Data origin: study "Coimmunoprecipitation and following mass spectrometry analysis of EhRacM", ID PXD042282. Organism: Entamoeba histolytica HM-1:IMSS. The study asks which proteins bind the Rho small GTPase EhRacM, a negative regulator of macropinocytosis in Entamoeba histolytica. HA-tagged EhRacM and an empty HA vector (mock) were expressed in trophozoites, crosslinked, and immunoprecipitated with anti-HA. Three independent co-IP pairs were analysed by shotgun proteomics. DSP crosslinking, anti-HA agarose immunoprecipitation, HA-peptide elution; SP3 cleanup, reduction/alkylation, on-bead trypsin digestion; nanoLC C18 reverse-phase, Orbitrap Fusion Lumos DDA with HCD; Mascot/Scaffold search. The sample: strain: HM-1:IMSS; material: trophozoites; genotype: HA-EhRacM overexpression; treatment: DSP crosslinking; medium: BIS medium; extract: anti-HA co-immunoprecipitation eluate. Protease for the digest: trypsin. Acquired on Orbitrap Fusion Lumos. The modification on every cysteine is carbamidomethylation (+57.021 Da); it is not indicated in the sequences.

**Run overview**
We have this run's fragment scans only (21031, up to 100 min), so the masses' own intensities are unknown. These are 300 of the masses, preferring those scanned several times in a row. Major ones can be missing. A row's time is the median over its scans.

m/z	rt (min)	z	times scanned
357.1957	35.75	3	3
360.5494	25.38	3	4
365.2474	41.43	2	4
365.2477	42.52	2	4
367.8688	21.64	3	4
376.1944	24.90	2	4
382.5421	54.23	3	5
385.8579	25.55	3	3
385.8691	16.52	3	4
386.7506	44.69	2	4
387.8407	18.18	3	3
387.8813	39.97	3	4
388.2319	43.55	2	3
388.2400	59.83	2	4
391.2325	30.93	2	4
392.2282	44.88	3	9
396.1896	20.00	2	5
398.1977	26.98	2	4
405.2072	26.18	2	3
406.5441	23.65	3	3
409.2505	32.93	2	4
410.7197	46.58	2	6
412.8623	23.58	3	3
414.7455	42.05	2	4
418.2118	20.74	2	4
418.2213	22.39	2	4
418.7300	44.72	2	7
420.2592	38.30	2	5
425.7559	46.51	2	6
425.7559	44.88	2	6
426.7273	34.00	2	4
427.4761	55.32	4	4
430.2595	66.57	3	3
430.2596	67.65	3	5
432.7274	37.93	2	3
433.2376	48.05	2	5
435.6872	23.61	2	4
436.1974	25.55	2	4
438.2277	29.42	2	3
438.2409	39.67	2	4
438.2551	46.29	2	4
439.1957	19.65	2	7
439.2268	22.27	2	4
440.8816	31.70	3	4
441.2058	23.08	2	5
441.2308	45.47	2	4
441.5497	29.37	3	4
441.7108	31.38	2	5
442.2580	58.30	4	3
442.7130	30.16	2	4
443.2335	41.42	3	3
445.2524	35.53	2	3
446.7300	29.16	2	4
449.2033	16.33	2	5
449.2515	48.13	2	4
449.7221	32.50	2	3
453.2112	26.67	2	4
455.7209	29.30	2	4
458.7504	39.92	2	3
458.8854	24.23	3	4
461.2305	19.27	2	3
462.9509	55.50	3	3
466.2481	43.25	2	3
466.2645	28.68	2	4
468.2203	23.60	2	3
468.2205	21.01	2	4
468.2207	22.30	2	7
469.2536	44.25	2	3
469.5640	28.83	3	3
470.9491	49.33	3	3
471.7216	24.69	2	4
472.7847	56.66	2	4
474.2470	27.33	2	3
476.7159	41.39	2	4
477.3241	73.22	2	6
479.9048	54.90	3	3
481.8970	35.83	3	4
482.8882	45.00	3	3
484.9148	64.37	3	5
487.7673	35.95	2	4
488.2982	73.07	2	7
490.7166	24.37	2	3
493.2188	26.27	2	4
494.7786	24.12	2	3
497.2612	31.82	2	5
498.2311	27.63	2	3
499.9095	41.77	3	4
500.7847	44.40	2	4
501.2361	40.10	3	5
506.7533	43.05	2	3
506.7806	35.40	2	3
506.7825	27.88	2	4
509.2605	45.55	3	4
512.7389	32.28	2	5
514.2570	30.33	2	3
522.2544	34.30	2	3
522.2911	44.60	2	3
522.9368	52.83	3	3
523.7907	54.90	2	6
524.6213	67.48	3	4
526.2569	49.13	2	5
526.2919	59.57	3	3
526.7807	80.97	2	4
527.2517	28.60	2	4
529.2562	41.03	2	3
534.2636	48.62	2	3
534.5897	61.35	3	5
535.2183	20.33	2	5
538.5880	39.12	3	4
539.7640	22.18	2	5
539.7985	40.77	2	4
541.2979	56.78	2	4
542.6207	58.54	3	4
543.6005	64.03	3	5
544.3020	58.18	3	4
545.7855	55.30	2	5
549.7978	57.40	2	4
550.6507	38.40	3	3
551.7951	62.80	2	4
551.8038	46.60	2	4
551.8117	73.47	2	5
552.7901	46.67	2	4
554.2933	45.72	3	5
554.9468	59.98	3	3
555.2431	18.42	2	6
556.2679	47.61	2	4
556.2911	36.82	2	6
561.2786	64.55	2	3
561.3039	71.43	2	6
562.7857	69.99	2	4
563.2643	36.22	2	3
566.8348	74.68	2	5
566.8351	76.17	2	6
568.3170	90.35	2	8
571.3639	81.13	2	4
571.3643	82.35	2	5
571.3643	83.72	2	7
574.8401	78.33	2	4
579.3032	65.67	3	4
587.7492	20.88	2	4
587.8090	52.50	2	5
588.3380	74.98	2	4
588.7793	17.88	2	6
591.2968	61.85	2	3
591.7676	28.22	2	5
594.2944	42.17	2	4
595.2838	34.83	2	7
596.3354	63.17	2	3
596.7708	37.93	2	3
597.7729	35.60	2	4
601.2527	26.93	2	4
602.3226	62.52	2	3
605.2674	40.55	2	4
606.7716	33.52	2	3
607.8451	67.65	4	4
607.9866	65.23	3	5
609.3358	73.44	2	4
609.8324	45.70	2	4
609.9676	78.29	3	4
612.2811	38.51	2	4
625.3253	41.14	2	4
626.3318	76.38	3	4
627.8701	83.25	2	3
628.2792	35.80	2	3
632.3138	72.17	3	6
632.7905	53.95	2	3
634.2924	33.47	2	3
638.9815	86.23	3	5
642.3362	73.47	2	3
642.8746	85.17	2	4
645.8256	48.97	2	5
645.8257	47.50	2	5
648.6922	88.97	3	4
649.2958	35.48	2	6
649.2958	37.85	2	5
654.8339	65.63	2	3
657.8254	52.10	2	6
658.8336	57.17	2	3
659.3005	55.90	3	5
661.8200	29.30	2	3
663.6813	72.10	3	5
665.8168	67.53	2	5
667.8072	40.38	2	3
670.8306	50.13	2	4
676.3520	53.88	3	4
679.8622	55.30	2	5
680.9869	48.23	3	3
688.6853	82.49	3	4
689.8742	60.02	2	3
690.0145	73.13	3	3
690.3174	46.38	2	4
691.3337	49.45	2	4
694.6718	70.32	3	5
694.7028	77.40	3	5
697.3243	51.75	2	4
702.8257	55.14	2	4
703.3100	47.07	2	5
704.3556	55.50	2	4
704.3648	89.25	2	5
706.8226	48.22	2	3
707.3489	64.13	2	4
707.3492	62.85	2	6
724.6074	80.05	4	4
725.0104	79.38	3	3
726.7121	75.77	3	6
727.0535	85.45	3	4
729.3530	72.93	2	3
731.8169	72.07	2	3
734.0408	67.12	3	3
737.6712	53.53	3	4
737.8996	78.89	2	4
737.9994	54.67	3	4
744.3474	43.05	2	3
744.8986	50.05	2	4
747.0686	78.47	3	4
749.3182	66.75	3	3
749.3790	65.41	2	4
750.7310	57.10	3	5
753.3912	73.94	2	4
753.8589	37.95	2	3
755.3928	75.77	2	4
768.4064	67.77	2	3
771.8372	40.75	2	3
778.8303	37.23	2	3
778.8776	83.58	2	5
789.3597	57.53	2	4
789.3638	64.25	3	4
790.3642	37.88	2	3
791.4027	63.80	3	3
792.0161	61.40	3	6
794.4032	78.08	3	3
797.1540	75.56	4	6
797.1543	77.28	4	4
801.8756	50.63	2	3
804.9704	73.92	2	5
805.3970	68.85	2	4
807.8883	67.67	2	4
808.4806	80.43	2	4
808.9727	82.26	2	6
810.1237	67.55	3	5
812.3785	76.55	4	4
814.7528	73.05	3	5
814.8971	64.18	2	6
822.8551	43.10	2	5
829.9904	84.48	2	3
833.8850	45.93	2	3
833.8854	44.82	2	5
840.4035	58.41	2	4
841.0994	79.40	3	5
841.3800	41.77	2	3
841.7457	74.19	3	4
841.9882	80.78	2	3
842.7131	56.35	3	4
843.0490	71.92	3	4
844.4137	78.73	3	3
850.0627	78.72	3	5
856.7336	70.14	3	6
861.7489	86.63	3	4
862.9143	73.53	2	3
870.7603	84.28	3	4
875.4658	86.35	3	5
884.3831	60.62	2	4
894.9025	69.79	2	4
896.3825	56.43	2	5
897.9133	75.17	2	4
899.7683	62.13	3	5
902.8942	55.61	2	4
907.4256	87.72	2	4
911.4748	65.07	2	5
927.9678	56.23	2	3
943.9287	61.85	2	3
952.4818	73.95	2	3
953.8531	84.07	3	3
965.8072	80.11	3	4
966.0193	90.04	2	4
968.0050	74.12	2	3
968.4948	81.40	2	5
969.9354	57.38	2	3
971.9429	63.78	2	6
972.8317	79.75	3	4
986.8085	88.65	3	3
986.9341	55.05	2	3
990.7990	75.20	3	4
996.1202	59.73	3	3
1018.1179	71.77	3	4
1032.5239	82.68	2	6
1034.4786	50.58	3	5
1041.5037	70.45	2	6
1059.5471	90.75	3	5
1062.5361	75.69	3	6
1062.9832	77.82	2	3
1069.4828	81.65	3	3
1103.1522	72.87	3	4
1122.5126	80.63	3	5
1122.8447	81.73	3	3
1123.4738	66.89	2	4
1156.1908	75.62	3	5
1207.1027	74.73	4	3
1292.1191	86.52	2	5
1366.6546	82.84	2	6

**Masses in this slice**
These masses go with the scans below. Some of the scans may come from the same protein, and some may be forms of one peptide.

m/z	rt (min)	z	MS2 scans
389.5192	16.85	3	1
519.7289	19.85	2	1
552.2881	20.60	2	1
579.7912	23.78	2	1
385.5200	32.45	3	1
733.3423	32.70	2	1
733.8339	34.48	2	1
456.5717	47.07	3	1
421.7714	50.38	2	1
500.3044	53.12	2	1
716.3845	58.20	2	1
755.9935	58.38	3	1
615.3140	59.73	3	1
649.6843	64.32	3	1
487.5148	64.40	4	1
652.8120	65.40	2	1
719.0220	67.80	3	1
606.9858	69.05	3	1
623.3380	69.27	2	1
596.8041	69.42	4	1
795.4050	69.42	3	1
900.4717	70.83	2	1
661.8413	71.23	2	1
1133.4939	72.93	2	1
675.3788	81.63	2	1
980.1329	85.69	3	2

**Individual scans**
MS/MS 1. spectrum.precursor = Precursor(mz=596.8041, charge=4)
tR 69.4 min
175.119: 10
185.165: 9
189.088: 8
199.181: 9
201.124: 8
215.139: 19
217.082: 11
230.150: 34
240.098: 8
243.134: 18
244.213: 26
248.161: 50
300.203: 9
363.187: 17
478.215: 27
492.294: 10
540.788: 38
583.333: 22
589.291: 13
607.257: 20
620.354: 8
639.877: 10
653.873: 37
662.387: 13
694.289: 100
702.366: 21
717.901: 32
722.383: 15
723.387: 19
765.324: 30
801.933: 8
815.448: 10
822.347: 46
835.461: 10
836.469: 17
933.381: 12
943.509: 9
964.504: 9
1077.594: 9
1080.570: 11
Fragment assignments: 248.16 y2 | 363.19 y3 | 478.22 y4 | 607.26 y5 | 694.29 y6 | 765.32 y7 | 822.35 y8 | 230.15 b2 | 702.37 b6 | 815.45 b7 | 943.51 b8 | 1080.57 b9 | 540.79 b9++ | 653.87 b11++ | 717.90 b12++ | 933.38 y9-NH3 | 801.93 b14-NH3++ | 189.09 SE-CO internal | 215.14 EI-CO internal | 217.08 SE internal | 243.13 EI internal | 492.29 IIQH internal
Candidate: TKTEEIIQHLLQQGASEDDTK
ID confidence: secure
Alternative assignments: none found
From: UTP--glucose-1-phosphate uridylyltransferase (EHI_000440, C4LZ95)

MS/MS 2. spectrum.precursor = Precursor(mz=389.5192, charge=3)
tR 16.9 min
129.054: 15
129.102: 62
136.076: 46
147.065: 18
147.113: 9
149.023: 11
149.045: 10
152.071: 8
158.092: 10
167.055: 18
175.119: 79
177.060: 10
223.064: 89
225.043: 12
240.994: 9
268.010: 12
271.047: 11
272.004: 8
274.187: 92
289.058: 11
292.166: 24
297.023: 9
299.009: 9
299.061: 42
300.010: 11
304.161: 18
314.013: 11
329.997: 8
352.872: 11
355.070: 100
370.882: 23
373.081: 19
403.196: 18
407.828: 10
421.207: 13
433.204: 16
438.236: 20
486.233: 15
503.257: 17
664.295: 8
Fragment assignments: 175.12 y1 | 274.19 y2 | 503.26 y4 | 292.17 b2 | 421.21 b3 | 664.30 b5 | 158.09 y1-NH3 | 486.23 y4-NH3 | 403.20 b3-H2O | 136.08 imm Y
Candidate: KYEQDNDVR
ID confidence: secure
Alternative assignments: none found
From: UTP--glucose-1-phosphate uridylyltransferase (EHI_000440, C4LZ95)

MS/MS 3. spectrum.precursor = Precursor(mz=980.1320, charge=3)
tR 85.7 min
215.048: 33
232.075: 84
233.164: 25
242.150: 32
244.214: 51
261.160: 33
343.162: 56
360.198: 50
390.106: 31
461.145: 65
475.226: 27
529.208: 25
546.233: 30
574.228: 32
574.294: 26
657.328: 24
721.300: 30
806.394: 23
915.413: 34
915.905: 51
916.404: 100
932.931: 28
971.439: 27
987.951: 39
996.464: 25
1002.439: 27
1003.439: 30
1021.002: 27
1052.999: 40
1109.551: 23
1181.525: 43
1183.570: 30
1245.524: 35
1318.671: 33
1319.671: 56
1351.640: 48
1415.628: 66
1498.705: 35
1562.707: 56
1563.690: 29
Fragment assignments: 360.20 y3 | 475.23 y4 | 574.29 y5 | 915.41 y8 | 1002.44 y9 | 1245.52 y11 | 1415.63 y13 | 1562.71 y14 | 996.46 y18++ | 1053.00 y19++ | 232.08 b2 | 461.15 b4 | 574.23 b5 | 721.30 b6 | 657.33 y6-CH4SO | 1181.53 y11-CH4SO | 1351.64 y13-CH4SO | 1498.71 y14-CH4SO | 987.95 y18-NH3++ | 1021.00 y19-CH4SO++ | 546.23 a5 | 233.16 LF-CO internal | 242.15 IQ internal | 261.16 LF internal | 343.16 NDL internal | 390.11 CND internal | 1003.44 y9 13C
Candidate: ACNDLFIIQSTLFGLNESGHM(+15.99)VDNAR
ID confidence: secure
Alternative assignments: none found
From: UTP--glucose-1-phosphate uridylyltransferase (EHI_000440, C4LZ95)

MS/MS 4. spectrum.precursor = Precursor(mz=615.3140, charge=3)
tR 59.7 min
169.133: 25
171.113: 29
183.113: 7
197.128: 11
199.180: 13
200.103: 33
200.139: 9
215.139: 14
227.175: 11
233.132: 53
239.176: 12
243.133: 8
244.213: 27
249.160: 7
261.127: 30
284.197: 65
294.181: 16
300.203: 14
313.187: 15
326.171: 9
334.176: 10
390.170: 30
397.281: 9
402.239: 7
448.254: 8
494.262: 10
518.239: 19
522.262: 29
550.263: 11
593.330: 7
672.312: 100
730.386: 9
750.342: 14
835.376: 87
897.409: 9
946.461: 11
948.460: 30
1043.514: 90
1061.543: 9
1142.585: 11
Fragment assignments: 294.18 y2 | 494.26 y4 | 593.33 y5 | 730.39 y6 | 946.46 y8 | 1043.51 y9 | 522.26 y9++ | 1142.59 y10 | 261.13 b2 | 390.17 b3 | 197.13 b2-CH4SO | 326.17 b3-CH4SO | 233.13 a2 | 313.19 IAQ internal | 550.26 PSEHV internal
Candidate: M(+15.99)LEIAQVPSEHVAEFK
ID confidence: secure
Alternative assignments: none found
From: UTP--glucose-1-phosphate uridylyltransferase (EHI_000440, C4LZ95)

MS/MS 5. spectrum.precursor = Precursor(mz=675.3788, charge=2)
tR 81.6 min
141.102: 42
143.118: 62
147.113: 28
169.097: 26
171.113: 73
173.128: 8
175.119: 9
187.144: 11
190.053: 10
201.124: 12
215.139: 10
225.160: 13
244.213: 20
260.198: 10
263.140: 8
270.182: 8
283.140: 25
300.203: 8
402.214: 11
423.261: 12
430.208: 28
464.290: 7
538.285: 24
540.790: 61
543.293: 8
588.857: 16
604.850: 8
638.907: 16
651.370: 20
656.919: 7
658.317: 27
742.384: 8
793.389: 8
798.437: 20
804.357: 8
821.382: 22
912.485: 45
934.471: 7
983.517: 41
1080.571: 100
Fragment assignments: 147.11 y1 | 260.20 y2 | 423.26 y3 | 538.29 y4 | 651.37 y5 | 798.44 y6 | 912.49 y7 | 983.52 y8 | 1080.57 y9 | 540.79 y9++ | 171.11 b2 | 270.18 b3 | 143.12 a2 | 141.10 PA-CO internal | 169.10 PA internal | 283.14 PAN internal | 430.21 PANF internal | 543.29 PANFI internal | 658.32 PANFID internal
Candidate: GLVPANFIDYIK
ID confidence: secure
Alternative assignments: none found
From: SH3 domain-containing protein (EHI_180030, C4M654)

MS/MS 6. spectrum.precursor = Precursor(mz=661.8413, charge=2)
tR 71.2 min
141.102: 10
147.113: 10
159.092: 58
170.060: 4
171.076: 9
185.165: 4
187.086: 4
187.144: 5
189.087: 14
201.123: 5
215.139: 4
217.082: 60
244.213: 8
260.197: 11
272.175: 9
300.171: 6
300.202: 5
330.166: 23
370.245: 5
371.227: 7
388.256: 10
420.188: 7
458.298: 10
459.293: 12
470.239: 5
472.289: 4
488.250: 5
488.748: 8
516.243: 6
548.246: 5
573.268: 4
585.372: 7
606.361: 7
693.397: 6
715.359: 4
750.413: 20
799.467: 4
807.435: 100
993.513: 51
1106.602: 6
Fragment assignments: 147.11 y1 | 260.20 y2 | 388.26 y3 | 459.29 y4 | 606.36 y5 | 693.40 y6 | 750.41 y7 | 807.44 y8 | 993.51 y9 | 1106.60 y10 | 217.08 b2 | 330.17 b3 | 516.24 b4 | 573.27 b5 | 370.25 y3-H2O | 371.23 y3-NH3 | 488.75 y9-NH3++ | 189.09 a2 | 488.25 a4 | 272.18 LW-CO internal | 300.17 LW internal | 159.09 imm W
Candidate: TDLWGGSFAQLK
ID confidence: secure
Alternative assignments: none found
From: Metallo-beta-lactamase family protein (EHI_068560, C4LU47)

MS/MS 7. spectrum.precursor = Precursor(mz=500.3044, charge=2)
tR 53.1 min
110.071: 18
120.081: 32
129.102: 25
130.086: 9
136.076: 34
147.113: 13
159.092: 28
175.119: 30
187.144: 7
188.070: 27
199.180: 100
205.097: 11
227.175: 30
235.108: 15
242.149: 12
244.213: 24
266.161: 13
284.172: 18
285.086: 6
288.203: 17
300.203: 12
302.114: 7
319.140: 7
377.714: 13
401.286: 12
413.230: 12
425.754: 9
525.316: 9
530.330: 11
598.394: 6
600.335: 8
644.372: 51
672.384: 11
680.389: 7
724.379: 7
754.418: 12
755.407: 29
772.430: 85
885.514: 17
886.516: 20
Fragment assignments: 147.11 y1 | 284.17 y2 | 525.32 y4 | 672.38 y5 | 886.52 y7 | 227.18 b2 | 129.10 y1-H2O | 130.09 y1-NH3 | 266.16 y2-H2O | 199.18 a2 | 110.07 imm H | 120.08 imm F
Candidate: ILTFLQHK
ID confidence: secure
Alternative assignments: none found
From: UTP--glucose-1-phosphate uridylyltransferase (EHI_000440, C4LZ95)
Apparently also in the isolation window: LLQNEILR (2+, m/z 499.80): 175.12 y1 | 288.20 y2 | 401.29 y3 | 530.33 y4 | 644.37 y5 | 772.43 y6 | 885.51 y7

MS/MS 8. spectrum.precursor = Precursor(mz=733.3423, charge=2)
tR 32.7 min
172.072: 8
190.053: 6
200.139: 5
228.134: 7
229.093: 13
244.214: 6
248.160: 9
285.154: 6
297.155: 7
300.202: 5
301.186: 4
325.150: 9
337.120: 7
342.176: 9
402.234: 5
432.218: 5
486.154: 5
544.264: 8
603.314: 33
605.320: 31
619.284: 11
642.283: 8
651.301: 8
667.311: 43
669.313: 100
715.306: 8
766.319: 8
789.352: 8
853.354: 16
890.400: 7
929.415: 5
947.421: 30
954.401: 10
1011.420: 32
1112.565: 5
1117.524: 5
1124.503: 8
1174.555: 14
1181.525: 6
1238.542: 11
Fragment assignments: 301.19 y3 | 402.23 y4 | 619.28 y6 | 766.32 y7 | 853.35 y8 | 954.40 y9 | 1011.42 y10 | 1124.50 y11 | 1181.53 y12 | 1238.54 y13 | 228.13 b2 | 285.15 b3 | 342.18 b4 | 789.35 y8-CH4SO | 890.40 y9-CH4SO | 947.42 y10-CH4SO | 1117.52 y12-CH4SO | 1174.56 y13-CH4SO | 325.15 b4-NH3 | 200.14 a2 | 229.09 NGG internal
Candidate: INGGLGTSM(+15.99)GCTGPK
ID confidence: secure
Alternative assignments: none found
From: UTP--glucose-1-phosphate uridylyltransferase (EHI_000440, C4LZ95)

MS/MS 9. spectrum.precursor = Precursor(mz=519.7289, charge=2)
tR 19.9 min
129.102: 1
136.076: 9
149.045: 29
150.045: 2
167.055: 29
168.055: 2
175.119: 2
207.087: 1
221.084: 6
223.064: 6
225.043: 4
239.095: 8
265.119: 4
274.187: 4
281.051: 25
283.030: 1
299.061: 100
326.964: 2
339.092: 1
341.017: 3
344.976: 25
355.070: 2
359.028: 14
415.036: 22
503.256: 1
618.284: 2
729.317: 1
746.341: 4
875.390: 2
Against scan 2, this peptide measures about 128.09 Da lighter. Shared peaks include scan 2's y1, y2 and y4.
Fragment assignments: 175.12 y1 | 274.19 y2 | 503.26 y4 | 618.28 y5 | 746.34 y6 | 875.39 y7 | 729.32 y6-NH3 | 265.12 a2 | 136.08 imm Y
Candidate: YEQDNDVR
ID confidence: probable
Alternative assignments: none found
From: UTP--glucose-1-phosphate uridylyltransferase (EHI_000440, C4LZ95)

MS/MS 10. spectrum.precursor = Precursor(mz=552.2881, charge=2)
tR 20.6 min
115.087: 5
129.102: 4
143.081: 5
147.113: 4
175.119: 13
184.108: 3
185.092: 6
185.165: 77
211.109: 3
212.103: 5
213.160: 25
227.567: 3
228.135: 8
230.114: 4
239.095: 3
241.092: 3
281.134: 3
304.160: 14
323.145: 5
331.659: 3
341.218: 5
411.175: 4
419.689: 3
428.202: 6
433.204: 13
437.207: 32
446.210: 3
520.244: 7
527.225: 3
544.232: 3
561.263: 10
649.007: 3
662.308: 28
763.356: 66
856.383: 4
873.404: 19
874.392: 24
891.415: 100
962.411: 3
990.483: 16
Fragment assignments: 175.12 y1 | 304.16 y2 | 433.20 y3 | 561.26 y4 | 281.13 y4++ | 662.31 y5 | 331.66 y5++ | 763.36 y6 | 891.42 y7 | 446.21 y7++ | 990.48 y8 | 213.16 b2 | 341.22 b3 | 544.23 y4-NH3 | 323.15 y5-NH3++ | 873.40 y7-H2O | 874.39 y7-NH3 | 437.21 y7-H2O++ | 185.17 a2 | 212.10 QT-H2O internal | 228.14 VQ internal | 230.11 QT internal
Candidate: IVQTTQEER
ID confidence: secure
Alternative assignments: none found
From: Golgi apparatus membrane protein TVP23 homolog (EHI_148020, C4LSX2)

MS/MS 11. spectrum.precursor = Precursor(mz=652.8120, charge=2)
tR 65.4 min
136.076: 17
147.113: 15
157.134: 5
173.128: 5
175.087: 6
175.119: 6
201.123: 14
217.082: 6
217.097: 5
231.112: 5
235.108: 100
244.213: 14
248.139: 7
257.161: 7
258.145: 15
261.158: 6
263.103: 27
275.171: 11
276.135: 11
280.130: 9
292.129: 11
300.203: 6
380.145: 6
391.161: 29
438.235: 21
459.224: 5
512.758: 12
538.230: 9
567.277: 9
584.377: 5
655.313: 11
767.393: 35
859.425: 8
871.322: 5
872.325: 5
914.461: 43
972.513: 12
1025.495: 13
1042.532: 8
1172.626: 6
Fragment assignments: 147.11 y1 | 275.17 y2 | 438.24 y3 | 567.28 y4 | 767.39 y6 | 914.46 y7 | 263.10 b2 | 391.16 b3 | 538.23 b4 | 257.16 y2-H2O | 258.15 y2-NH3 | 1025.50 y8-NH3 | 512.76 y8-H2O++ | 235.11 a2 | 173.13 IS-CO internal | 201.12 IS internal | 217.08 SE internal | 248.14 FQ-CO internal | 261.16 FI internal | 276.14 FQ internal | 292.13 YQ internal | 380.15 SEY internal | 136.08 imm Y
Candidate: DFQFISEYQK
ID confidence: secure
Alternative assignments: none found
From: UTP--glucose-1-phosphate uridylyltransferase (EHI_000440, C4LZ95)

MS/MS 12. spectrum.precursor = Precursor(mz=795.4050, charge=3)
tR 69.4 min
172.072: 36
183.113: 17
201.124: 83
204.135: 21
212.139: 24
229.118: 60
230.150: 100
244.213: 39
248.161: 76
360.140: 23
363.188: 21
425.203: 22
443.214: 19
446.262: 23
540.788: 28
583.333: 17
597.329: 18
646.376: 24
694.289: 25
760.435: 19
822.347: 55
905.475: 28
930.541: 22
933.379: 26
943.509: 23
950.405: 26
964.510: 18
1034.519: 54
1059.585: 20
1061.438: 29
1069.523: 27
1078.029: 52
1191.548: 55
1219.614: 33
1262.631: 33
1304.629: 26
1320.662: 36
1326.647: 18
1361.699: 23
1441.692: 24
The same neutral mass as scan 1, at another charge and at about the same time. The peaks in common include scan 1's b2, b8, b9++, y2, y3, y6 and y8.
Fragment assignments: 248.16 y2 | 363.19 y3 | 694.29 y6 | 822.35 y8 | 950.41 y9 | 1191.55 y11 | 1304.63 y12 | 1441.69 y13 | 1078.03 y19++ | 230.15 b2 | 943.51 b8 | 540.79 b9++ | 597.33 b10++ | 933.38 y9-NH3 | 1061.44 y10-NH3 | 1069.52 y19-NH3++ | 212.14 b2-H2O | 443.21 b4-NH3 | 360.14 TEE internal
Candidate: TKTEEIIQHLLQQGASEDDTK
ID confidence: probable
Alternative assignments: none found
From: UTP--glucose-1-phosphate uridylyltransferase (EHI_000440, C4LZ95)

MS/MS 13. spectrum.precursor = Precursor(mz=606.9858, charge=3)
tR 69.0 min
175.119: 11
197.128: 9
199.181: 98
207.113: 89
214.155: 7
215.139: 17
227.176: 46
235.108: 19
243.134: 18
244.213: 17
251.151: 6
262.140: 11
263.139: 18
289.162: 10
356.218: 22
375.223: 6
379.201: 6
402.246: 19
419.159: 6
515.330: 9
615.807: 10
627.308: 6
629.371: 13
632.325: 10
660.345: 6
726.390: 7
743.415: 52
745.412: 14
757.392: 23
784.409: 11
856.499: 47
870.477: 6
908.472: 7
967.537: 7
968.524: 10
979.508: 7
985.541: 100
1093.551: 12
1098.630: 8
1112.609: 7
Fragment assignments: 262.14 y2 | 375.22 y3 | 632.33 y5 | 745.41 y6 | 908.47 y7 | 979.51 y8 | 1093.55 y9 | 615.81 y10++ | 235.11 b2 | 726.39 b6 | 784.41 y13-NH3++ | 207.11 a2
Candidate: SFQILHNAYLEQIDK
ID confidence: secure
Alternative assignments: none found
From: UTP--glucose-1-phosphate uridylyltransferase (EHI_000440, C4LZ95)
Apparently also in the isolation window: LIEINNILNR (2+, m/z 606.36): 175.12 y1 | 227.18 b2 | 289.16 y2 | 356.22 b3 | 402.25 y3 | 515.33 y4 | 629.37 y5 | 743.42 y6 | 856.50 y7 | 985.54 y8 | 1098.63 y9

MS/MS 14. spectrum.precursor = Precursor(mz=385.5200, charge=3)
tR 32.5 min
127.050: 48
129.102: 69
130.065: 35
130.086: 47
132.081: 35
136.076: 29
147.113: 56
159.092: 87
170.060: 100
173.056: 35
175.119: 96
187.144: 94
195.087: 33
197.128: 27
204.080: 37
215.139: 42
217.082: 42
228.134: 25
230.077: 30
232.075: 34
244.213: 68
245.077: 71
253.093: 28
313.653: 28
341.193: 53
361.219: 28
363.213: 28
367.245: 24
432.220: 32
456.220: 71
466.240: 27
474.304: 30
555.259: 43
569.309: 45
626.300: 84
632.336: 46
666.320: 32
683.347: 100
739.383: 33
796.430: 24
Fragment assignments: 147.11 y1 | 341.19 y3 | 456.22 y4 | 569.31 y5 | 683.35 y6 | 796.43 y7 | 230.08 b3 | 129.10 y1-H2O | 130.09 y1-NH3 | 666.32 y6-NH3
Candidate: GGDEINLDGHK
ID confidence: secure
Alternative assignments: none found
From: Metallo-beta-lactamase family protein (EHI_068560, C4LU47)

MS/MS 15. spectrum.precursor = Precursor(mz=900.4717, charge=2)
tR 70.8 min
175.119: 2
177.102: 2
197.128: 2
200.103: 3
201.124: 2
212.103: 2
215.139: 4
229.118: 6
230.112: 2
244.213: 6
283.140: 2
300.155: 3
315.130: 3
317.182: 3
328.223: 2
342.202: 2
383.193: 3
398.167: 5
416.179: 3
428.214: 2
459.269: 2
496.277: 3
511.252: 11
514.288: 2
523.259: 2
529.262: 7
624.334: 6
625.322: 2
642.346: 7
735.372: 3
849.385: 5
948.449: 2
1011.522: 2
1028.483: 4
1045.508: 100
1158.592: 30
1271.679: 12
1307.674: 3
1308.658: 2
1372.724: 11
Fragment assignments: 175.12 y1 | 459.27 y4 | 849.39 y7 | 948.45 y8 | 1045.51 y9 | 523.26 y9++ | 1158.59 y10 | 1271.68 y11 | 1372.72 y12 | 229.12 b2 | 300.16 b3 | 428.21 b4 | 529.26 b5 | 642.35 b6 | 1028.48 y9-NH3 | 511.25 b5-H2O | 624.33 b6-H2O | 625.32 b6-NH3 | 201.12 a2 | 197.13 PV internal | 200.10 AQ internal | 212.10 QT-H2O internal | 215.14 TL internal | 230.11 QT internal | 315.13 DAQ internal | 328.22 TLL internal | 416.18 DAQT internal
Candidate: IDAQTLLPVCTELNGR
ID confidence: secure
Alternative assignments: none found
From: UTP--glucose-1-phosphate uridylyltransferase (EHI_000440, C4LZ95)

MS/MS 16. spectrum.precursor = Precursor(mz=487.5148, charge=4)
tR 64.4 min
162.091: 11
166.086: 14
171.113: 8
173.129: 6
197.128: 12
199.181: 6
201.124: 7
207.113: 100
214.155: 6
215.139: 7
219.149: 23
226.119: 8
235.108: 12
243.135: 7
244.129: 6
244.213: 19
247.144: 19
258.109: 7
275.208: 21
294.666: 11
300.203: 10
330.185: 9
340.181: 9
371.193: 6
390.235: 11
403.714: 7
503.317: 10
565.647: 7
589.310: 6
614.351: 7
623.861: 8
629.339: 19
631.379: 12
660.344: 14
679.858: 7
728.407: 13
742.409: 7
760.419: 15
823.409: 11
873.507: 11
Compared with scan 13, this peptide measures about 128.09 Da heavier. The peaks in common include scan 13's b2. Moved by the same mass, divided by the ion's charge: scan 13's y2 to 390.24 (y3 here), y3 to 503.32 (y4 here), y5 to 760.42 (y6 here), y6 to 873.51 (y7 here), y10++ to 679.86 (y11++ here).
Fragment assignments: 275.21 y2 | 390.24 y3 | 503.32 y4 | 631.38 y5 | 760.42 y6 | 873.51 y7 | 679.86 y11++ | 235.11 b2 | 614.35 y5-NH3 | 742.41 y6-H2O | 823.41 b7-NH3 | 207.11 a2 | 215.14 LE-CO internal | 243.14 LE internal | 244.13 DK internal | 258.11 EQ internal | 371.19 LEQ internal
Candidate: SFQILHNAYLEQIDKK
ID confidence: secure
Alternative assignments: none found
From: UTP--glucose-1-phosphate uridylyltransferase (EHI_000440, C4LZ95)

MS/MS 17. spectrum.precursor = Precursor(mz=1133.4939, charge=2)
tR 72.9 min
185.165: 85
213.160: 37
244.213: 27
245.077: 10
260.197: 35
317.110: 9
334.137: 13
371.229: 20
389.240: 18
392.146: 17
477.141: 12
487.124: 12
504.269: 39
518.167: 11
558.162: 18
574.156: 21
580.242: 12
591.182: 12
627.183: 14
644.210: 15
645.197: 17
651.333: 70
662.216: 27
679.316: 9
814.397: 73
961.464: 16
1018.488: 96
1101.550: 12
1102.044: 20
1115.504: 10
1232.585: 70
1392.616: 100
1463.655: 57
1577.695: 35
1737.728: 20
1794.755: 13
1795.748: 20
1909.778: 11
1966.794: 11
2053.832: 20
Fragment assignments: 260.20 y2 | 389.24 y3 | 504.27 y4 | 651.33 y5 | 814.40 y6 | 961.46 y7 | 1018.49 y8 | 1232.59 y10 | 1392.62 y11 | 1463.66 y12 | 1577.70 y13 | 1737.73 y14 | 1794.76 y15 | 213.16 b2 | 371.23 y3-H2O | 1115.50 y9-H2O | 185.17 a2 | 245.08 DE internal | 392.15 FDE internal | 1795.75 y15 13C
Candidate: VISGNGCNACVDGFYFDEIK as its M+1 isotope
ID confidence: probable
Alternative assignments: none found
From: Gal/GalNAc lectin subunit Igl2 (EHI_065330, C4M6L0)

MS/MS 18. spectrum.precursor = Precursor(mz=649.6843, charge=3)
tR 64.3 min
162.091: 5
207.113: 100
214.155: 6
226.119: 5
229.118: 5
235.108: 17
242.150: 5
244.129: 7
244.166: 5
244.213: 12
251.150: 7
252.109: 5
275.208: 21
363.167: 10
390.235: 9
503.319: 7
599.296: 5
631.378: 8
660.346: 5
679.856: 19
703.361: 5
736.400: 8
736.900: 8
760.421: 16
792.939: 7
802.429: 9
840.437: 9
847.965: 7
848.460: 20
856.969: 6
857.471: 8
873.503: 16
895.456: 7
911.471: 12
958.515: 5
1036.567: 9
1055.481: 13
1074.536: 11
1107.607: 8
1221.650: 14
The same neutral mass as scan 16, in a different charge state and at about the same time. Shared peaks include that scan's b2, y2, y3, y4, y5, y6, y7 and y11++.
Fragment assignments: 275.21 y2 | 390.24 y3 | 503.32 y4 | 631.38 y5 | 760.42 y6 | 873.50 y7 | 1036.57 y8 | 1107.61 y9 | 1221.65 y10 | 679.86 y11++ | 736.40 y12++ | 792.94 y13++ | 856.97 y14++ | 235.11 b2 | 363.17 b3 | 840.44 b7 | 911.47 b8 | 1074.54 b9 | 847.97 y14-H2O++ | 848.46 y14-NH3++ | 207.11 a2 | 214.16 QI-CO internal | 229.12 ID internal | 242.15 QI internal | 244.13 DK internal | 251.15 LH internal | 252.11 HN internal | 736.90 y12++ 13C | 857.47 y14++ 13C
Candidate: SFQILHNAYLEQIDKK
ID confidence: secure
Alternative assignments: none found
From: UTP--glucose-1-phosphate uridylyltransferase (EHI_000440, C4LZ95)

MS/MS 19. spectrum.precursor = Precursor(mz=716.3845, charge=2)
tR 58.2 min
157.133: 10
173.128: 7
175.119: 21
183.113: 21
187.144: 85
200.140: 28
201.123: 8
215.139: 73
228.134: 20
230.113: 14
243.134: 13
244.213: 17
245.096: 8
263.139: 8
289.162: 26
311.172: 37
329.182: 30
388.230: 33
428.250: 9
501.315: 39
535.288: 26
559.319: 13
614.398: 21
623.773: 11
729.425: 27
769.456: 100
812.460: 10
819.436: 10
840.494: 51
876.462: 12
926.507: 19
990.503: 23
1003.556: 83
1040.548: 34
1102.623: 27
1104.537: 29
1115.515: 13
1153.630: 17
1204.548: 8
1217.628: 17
Fragment assignments: 175.12 y1 | 289.16 y2 | 388.23 y3 | 501.32 y4 | 614.40 y5 | 729.43 y6 | 876.46 y7 | 990.50 y8 | 1104.54 y9 | 1217.63 y10 | 215.14 b2 | 812.46 y7-CH4SO | 926.51 y8-CH4SO | 1040.55 y9-CH4SO | 1153.63 y10-CH4SO | 187.14 a2
Candidate: TLLNNM(+15.99)DIIVNR
ID confidence: secure
Alternative assignments: none found
From: UTP--glucose-1-phosphate uridylyltransferase (EHI_000440, C4LZ95)
Apparently also in the isolation window: VTQVYAPLPSVTR (2+, m/z 715.90): 201.12 b2 | 329.18 b3 | 428.25 b4 | 559.32 y5 | 769.46 y7 | 840.49 y8 | 1003.56 y9 | 1102.62 y10

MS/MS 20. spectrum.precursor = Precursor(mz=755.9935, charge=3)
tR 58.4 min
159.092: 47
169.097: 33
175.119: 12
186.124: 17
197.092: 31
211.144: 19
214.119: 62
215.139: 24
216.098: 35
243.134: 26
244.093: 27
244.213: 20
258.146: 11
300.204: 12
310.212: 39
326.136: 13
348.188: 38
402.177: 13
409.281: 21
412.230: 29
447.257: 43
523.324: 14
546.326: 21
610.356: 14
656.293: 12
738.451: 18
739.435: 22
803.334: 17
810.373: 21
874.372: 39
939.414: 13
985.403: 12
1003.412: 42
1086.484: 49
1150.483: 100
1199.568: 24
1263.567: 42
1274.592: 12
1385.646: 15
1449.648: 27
Fragment assignments: 412.23 y3 | 656.29 y5 | 803.33 y6 | 874.37 y7 | 1150.48 y9 | 1449.65 y11 | 214.12 b2 | 1003.41 b9 | 1263.57 b11 | 258.15 y2-NH3 | 810.37 y7-CH4SO | 939.41 y8-CH4SO | 1086.48 y9-CH4SO | 1199.57 y10-CH4SO | 1385.65 y11-CH4SO | 197.09 b2-NH3 | 326.14 b3-NH3 | 985.40 b9-H2O | 186.12 a2 | 216.10 SQ internal | 244.09 NE internal | 402.18 SQW internal | 159.09 imm W
Candidate: VNEDGSSQWIFEAM(+15.99)EDHQK
ID confidence: secure
Alternative assignments: none found
From: Golgi apparatus membrane protein TVP23 homolog (EHI_148020, C4LSX2)

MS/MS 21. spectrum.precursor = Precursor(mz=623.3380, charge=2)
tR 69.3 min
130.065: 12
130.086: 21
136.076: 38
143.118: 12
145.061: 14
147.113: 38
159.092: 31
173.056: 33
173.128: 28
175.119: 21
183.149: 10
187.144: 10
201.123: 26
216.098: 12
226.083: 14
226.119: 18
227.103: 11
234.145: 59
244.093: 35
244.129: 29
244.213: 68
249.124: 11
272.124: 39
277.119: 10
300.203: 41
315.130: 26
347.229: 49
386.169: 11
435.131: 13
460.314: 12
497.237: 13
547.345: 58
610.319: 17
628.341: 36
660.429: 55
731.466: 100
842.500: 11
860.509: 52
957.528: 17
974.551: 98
Fragment assignments: 147.11 y1 | 234.15 y2 | 347.23 y3 | 460.31 y4 | 547.35 y5 | 660.43 y6 | 731.47 y7 | 860.51 y8 | 974.55 y9 | 173.06 b2 | 272.12 b3 | 386.17 b4 | 130.09 y1-NH3 | 842.50 y8-H2O | 957.53 y9-NH3 | 145.06 a2 | 244.13 a3 | 173.13 LS-CO internal | 201.12 LS internal | 216.10 NE-CO internal | 226.08 NE-H2O internal | 244.09 NE internal | 315.13 NEA internal
Candidate: DGVNEALSIISK
ID confidence: secure
Alternative assignments: none found
From: SH3 domain-containing protein (EHI_180030, C4M654)

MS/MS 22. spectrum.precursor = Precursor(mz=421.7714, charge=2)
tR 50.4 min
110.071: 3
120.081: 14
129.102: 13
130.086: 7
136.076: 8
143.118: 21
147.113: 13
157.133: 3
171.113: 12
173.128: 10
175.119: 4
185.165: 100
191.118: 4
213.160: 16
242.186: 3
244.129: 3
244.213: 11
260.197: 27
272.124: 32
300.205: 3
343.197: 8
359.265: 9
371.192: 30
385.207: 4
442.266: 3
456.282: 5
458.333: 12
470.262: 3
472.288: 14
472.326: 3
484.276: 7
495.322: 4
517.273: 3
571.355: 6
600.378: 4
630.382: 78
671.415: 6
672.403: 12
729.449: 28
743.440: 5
Fragment assignments: 147.11 y1 | 260.20 y2 | 359.27 y3 | 458.33 y4 | 630.38 y6 | 729.45 y7 | 213.16 b2 | 385.21 b4 | 484.28 b5 | 129.10 y1-H2O | 130.09 y1-NH3 | 185.17 a2 | 242.19 a3 | 456.28 a5 | 272.12 VGD internal | 371.19 VGDV internal
Candidate: LVGDVVLK
ID confidence: secure
Alternative assignments: none found
From: UTP--glucose-1-phosphate uridylyltransferase (EHI_000440, C4LZ95)

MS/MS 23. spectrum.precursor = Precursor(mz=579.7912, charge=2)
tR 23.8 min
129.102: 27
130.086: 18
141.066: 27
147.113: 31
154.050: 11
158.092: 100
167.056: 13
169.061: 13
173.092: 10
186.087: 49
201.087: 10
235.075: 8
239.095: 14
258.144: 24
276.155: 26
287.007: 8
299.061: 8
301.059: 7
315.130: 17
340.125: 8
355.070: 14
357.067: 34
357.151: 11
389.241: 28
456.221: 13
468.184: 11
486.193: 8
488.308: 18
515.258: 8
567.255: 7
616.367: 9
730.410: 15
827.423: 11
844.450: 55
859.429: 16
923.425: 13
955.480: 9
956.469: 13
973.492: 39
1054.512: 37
Fragment assignments: 147.11 y1 | 276.16 y2 | 389.24 y3 | 488.31 y4 | 616.37 y5 | 730.41 y6 | 844.45 y7 | 973.49 y8 | 186.09 b2 | 315.13 b3 | 129.10 y1-H2O | 130.09 y1-NH3 | 258.14 y2-H2O | 827.42 y7-NH3 | 955.48 y8-H2O | 956.47 y8-NH3 | 169.06 b2-NH3 | 158.09 a2 | 173.09 AE-CO internal | 201.09 AE internal | 357.15 NNQ internal | 456.22 NNQV internal | 486.19 ENNQ internal
Candidate: NAENNQVIEK
ID confidence: secure
Alternative assignments: none found
From: Golgi apparatus membrane protein TVP23 homolog (EHI_148020, C4LSX2)

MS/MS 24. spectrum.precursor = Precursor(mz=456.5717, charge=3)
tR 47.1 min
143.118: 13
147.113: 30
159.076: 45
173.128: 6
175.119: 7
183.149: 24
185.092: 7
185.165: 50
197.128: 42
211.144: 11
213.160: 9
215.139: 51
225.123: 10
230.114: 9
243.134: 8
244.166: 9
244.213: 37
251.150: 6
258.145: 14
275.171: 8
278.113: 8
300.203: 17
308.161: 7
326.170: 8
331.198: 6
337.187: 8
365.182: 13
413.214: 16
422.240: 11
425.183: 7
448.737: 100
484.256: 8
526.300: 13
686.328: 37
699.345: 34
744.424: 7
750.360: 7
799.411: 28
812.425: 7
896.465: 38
Fragment assignments: 147.11 y1 | 413.21 y3 | 526.30 y4 | 686.33 y5 | 799.41 y6 | 896.47 y7 | 448.74 y7++ | 484.26 y8++ | 243.13 b2 | 258.15 y2-H2O | 225.12 b2-H2O | 326.17 b3-H2O | 215.14 a2 | 159.08 TG internal | 183.15 PL-CO internal | 211.14 PL internal | 230.11 TGA internal | 251.15 LH internal | 750.36 PLCLHE internal
Candidate: ELTGAPLCLHEK
ID confidence: secure
Alternative assignments: none found
From: Metallo-beta-lactamase family protein (EHI_068560, C4LU47)

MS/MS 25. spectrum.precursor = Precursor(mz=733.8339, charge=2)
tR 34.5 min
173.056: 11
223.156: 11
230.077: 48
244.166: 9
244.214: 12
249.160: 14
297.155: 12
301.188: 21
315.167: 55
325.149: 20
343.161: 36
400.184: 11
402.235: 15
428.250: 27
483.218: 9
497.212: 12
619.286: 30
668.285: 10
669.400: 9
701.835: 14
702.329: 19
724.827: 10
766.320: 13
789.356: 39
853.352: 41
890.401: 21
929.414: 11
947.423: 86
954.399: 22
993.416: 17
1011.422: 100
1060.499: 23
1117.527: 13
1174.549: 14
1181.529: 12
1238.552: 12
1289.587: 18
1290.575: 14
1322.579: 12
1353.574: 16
Against scan 8, this peptide measures about 0.98 Da heavier. Recurring here: that scan's y4, y6, y7, y8, y9, y10, y12 and y13. Shifted by that mass: scan 8's b4 to 343.16.
Fragment assignments: 244.17 y2 | 301.19 y3 | 402.24 y4 | 619.29 y6 | 766.32 y7 | 853.35 y8 | 954.40 y9 | 1011.42 y10 | 1181.53 y12 | 1238.55 y13 | 1353.57 y14 | 343.16 b4 | 789.36 y8-CH4SO | 890.40 y9-CH4SO | 947.42 y10-CH4SO | 993.42 y10-H2O | 497.21 y10-H2O++ | 1117.53 y12-CH4SO | 1174.55 y13-CH4SO | 668.29 y14-H2O++ | 325.15 b4-H2O | 315.17 a4 | 701.84 p-CH4SO++ | 724.83 p-H2O++ | 173.06 N(+0.98)G internal | 230.08 N(+0.98)GG internal
Candidate: IN(+0.98)GGLGTSM(+15.99)GCTGPK
ID confidence: secure
Alternative assignments: none found
From: UTP--glucose-1-phosphate uridylyltransferase (EHI_000440, C4LZ95)

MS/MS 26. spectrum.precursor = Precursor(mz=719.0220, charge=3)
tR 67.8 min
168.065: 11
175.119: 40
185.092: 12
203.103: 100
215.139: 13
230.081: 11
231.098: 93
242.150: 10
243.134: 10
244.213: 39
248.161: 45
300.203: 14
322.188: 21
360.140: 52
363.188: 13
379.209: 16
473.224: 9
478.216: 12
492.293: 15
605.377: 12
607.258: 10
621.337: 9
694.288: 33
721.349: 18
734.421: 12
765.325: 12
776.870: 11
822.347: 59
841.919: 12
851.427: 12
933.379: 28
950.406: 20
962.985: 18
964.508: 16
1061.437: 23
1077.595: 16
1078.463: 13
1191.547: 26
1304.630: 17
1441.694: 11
Relative to scan 1, the neutral mass is about 229.14 Da lighter. The peaks in common include scan 1's y2, y3, y4, y5, y6, y7 and y8. Moved by the same mass: that scan's b6 to 473.22 (b4 here), b9 to 851.43 (b7 here).
Fragment assignments: 248.16 y2 | 363.19 y3 | 478.22 y4 | 607.26 y5 | 694.29 y6 | 765.33 y7 | 822.35 y8 | 950.41 y9 | 1078.46 y10 | 1191.55 y11 | 1304.63 y12 | 1441.69 y13 | 721.35 y13++ | 841.92 y15++ | 962.99 y17++ | 231.10 b2 | 360.14 b3 | 473.22 b4 | 851.43 b7 | 964.51 b8 | 1077.60 b9 | 933.38 y9-NH3 | 1061.44 y10-NH3 | 776.87 y14-NH3++ | 203.10 a2 | 215.14 EI-CO internal | 242.15 IQ internal | 243.13 EI internal | 379.21 IQH internal | 492.29 IIQH internal
Candidate: TEEIIQHLLQQGASEDDTK
ID confidence: secure
Alternative assignments: none found
From: UTP--glucose-1-phosphate uridylyltransferase (EHI_000440, C4LZ95)

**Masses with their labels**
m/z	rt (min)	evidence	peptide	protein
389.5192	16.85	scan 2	KYEQDNDVR	UTP--glucose-1-phosphate uridylyltransferase (C4LZ95)
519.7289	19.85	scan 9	YEQDNDVR	UTP--glucose-1-phosphate uridylyltransferase (C4LZ95)
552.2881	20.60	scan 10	IVQTTQEER	Golgi apparatus membrane protein TVP23 homolog (C4LSX2)
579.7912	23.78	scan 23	NAENNQVIEK	Golgi apparatus membrane protein TVP23 homolog (C4LSX2)
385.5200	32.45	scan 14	GGDEINLDGHK	Metallo-beta-lactamase family protein (C4LU47)
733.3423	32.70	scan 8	INGGLGTSM(+15.99)GCTGPK	UTP--glucose-1-phosphate uridylyltransferase (C4LZ95)
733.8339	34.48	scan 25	IN(+0.98)GGLGTSM(+15.99)GCTGPK	UTP--glucose-1-phosphate uridylyltransferase (C4LZ95)
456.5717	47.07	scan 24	ELTGAPLCLHEK	Metallo-beta-lactamase family protein (C4LU47)
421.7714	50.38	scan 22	LVGDVVLK	UTP--glucose-1-phosphate uridylyltransferase (C4LZ95)
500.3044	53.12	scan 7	ILTFLQHK	UTP--glucose-1-phosphate uridylyltransferase (C4LZ95)
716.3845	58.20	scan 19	TLLNNM(+15.99)DIIVNR	UTP--glucose-1-phosphate uridylyltransferase (C4LZ95)
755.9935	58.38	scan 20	VNEDGSSQWIFEAM(+15.99)EDHQK	Golgi apparatus membrane protein TVP23 homolog (C4LSX2)
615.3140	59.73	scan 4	M(+15.99)LEIAQVPSEHVAEFK	UTP--glucose-1-phosphate uridylyltransferase (C4LZ95)
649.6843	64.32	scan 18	SFQILHNAYLEQIDKK	UTP--glucose-1-phosphate uridylyltransferase (C4LZ95)
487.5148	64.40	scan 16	SFQILHNAYLEQIDKK	UTP--glucose-1-phosphate uridylyltransferase (C4LZ95)
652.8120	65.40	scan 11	DFQFISEYQK	UTP--glucose-1-phosphate uridylyltransferase (C4LZ95)
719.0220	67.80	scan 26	TEEIIQHLLQQGASEDDTK	UTP--glucose-1-phosphate uridylyltransferase (C4LZ95)
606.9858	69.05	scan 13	SFQILHNAYLEQIDK	UTP--glucose-1-phosphate uridylyltransferase (C4LZ95)
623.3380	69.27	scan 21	DGVNEALSIISK	SH3 domain-containing protein (C4M654)
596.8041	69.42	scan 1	TKTEEIIQHLLQQGASEDDTK	UTP--glucose-1-phosphate uridylyltransferase (C4LZ95)
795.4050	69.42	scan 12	TKTEEIIQHLLQQGASEDDTK	UTP--glucose-1-phosphate uridylyltransferase (C4LZ95)
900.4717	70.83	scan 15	IDAQTLLPVCTELNGR	UTP--glucose-1-phosphate uridylyltransferase (C4LZ95)
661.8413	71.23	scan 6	TDLWGGSFAQLK	Metallo-beta-lactamase family protein (C4LU47)
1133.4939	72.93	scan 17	VISGNGCNACVDGFYFDEIK as its M+1 isotope	Gal/GalNAc lectin subunit Igl2 (C4M6L0)
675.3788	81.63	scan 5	GLVPANFIDYIK	SH3 domain-containing protein (C4M654)
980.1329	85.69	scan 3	ACNDLFIIQSTLFGLNESGHM(+15.99)VDNAR	UTP--glucose-1-phosphate uridylyltransferase (C4LZ95)

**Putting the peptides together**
- Scans 1, 2, 3, 4, 7, 8, 9, 11, 12, 13, 15, 16, 18, 19, 22, 25 and 26: 14 peptides of UTP--glucose-1-phosphate uridylyltransferase (EHI_000440, C4LZ95). These scans cover residues 8-28, 32-47, 91-105, 155-171, 175-190, 276-291, 319-330, 370-395, 409-418 and 446-453 of its 474 residues.
- Scans 5 and 21: 2 peptides of SH3 domain-containing protein (EHI_180030, C4M654). These scans cover residues 213-224 and 529-540 of its 540 residues.
- Scans 6, 14 and 24: 3 peptides of Metallo-beta-lactamase family protein (EHI_068560, C4LU47). These scans cover residues 77-88, 120-130 and 168-179 of its 217 residues.
- Scans 10, 20 and 23: 3 peptides of Golgi apparatus membrane protein TVP23 homolog (EHI_148020, C4LSX2). These scans cover residues 9-27 and 95-113 of its 203 residues.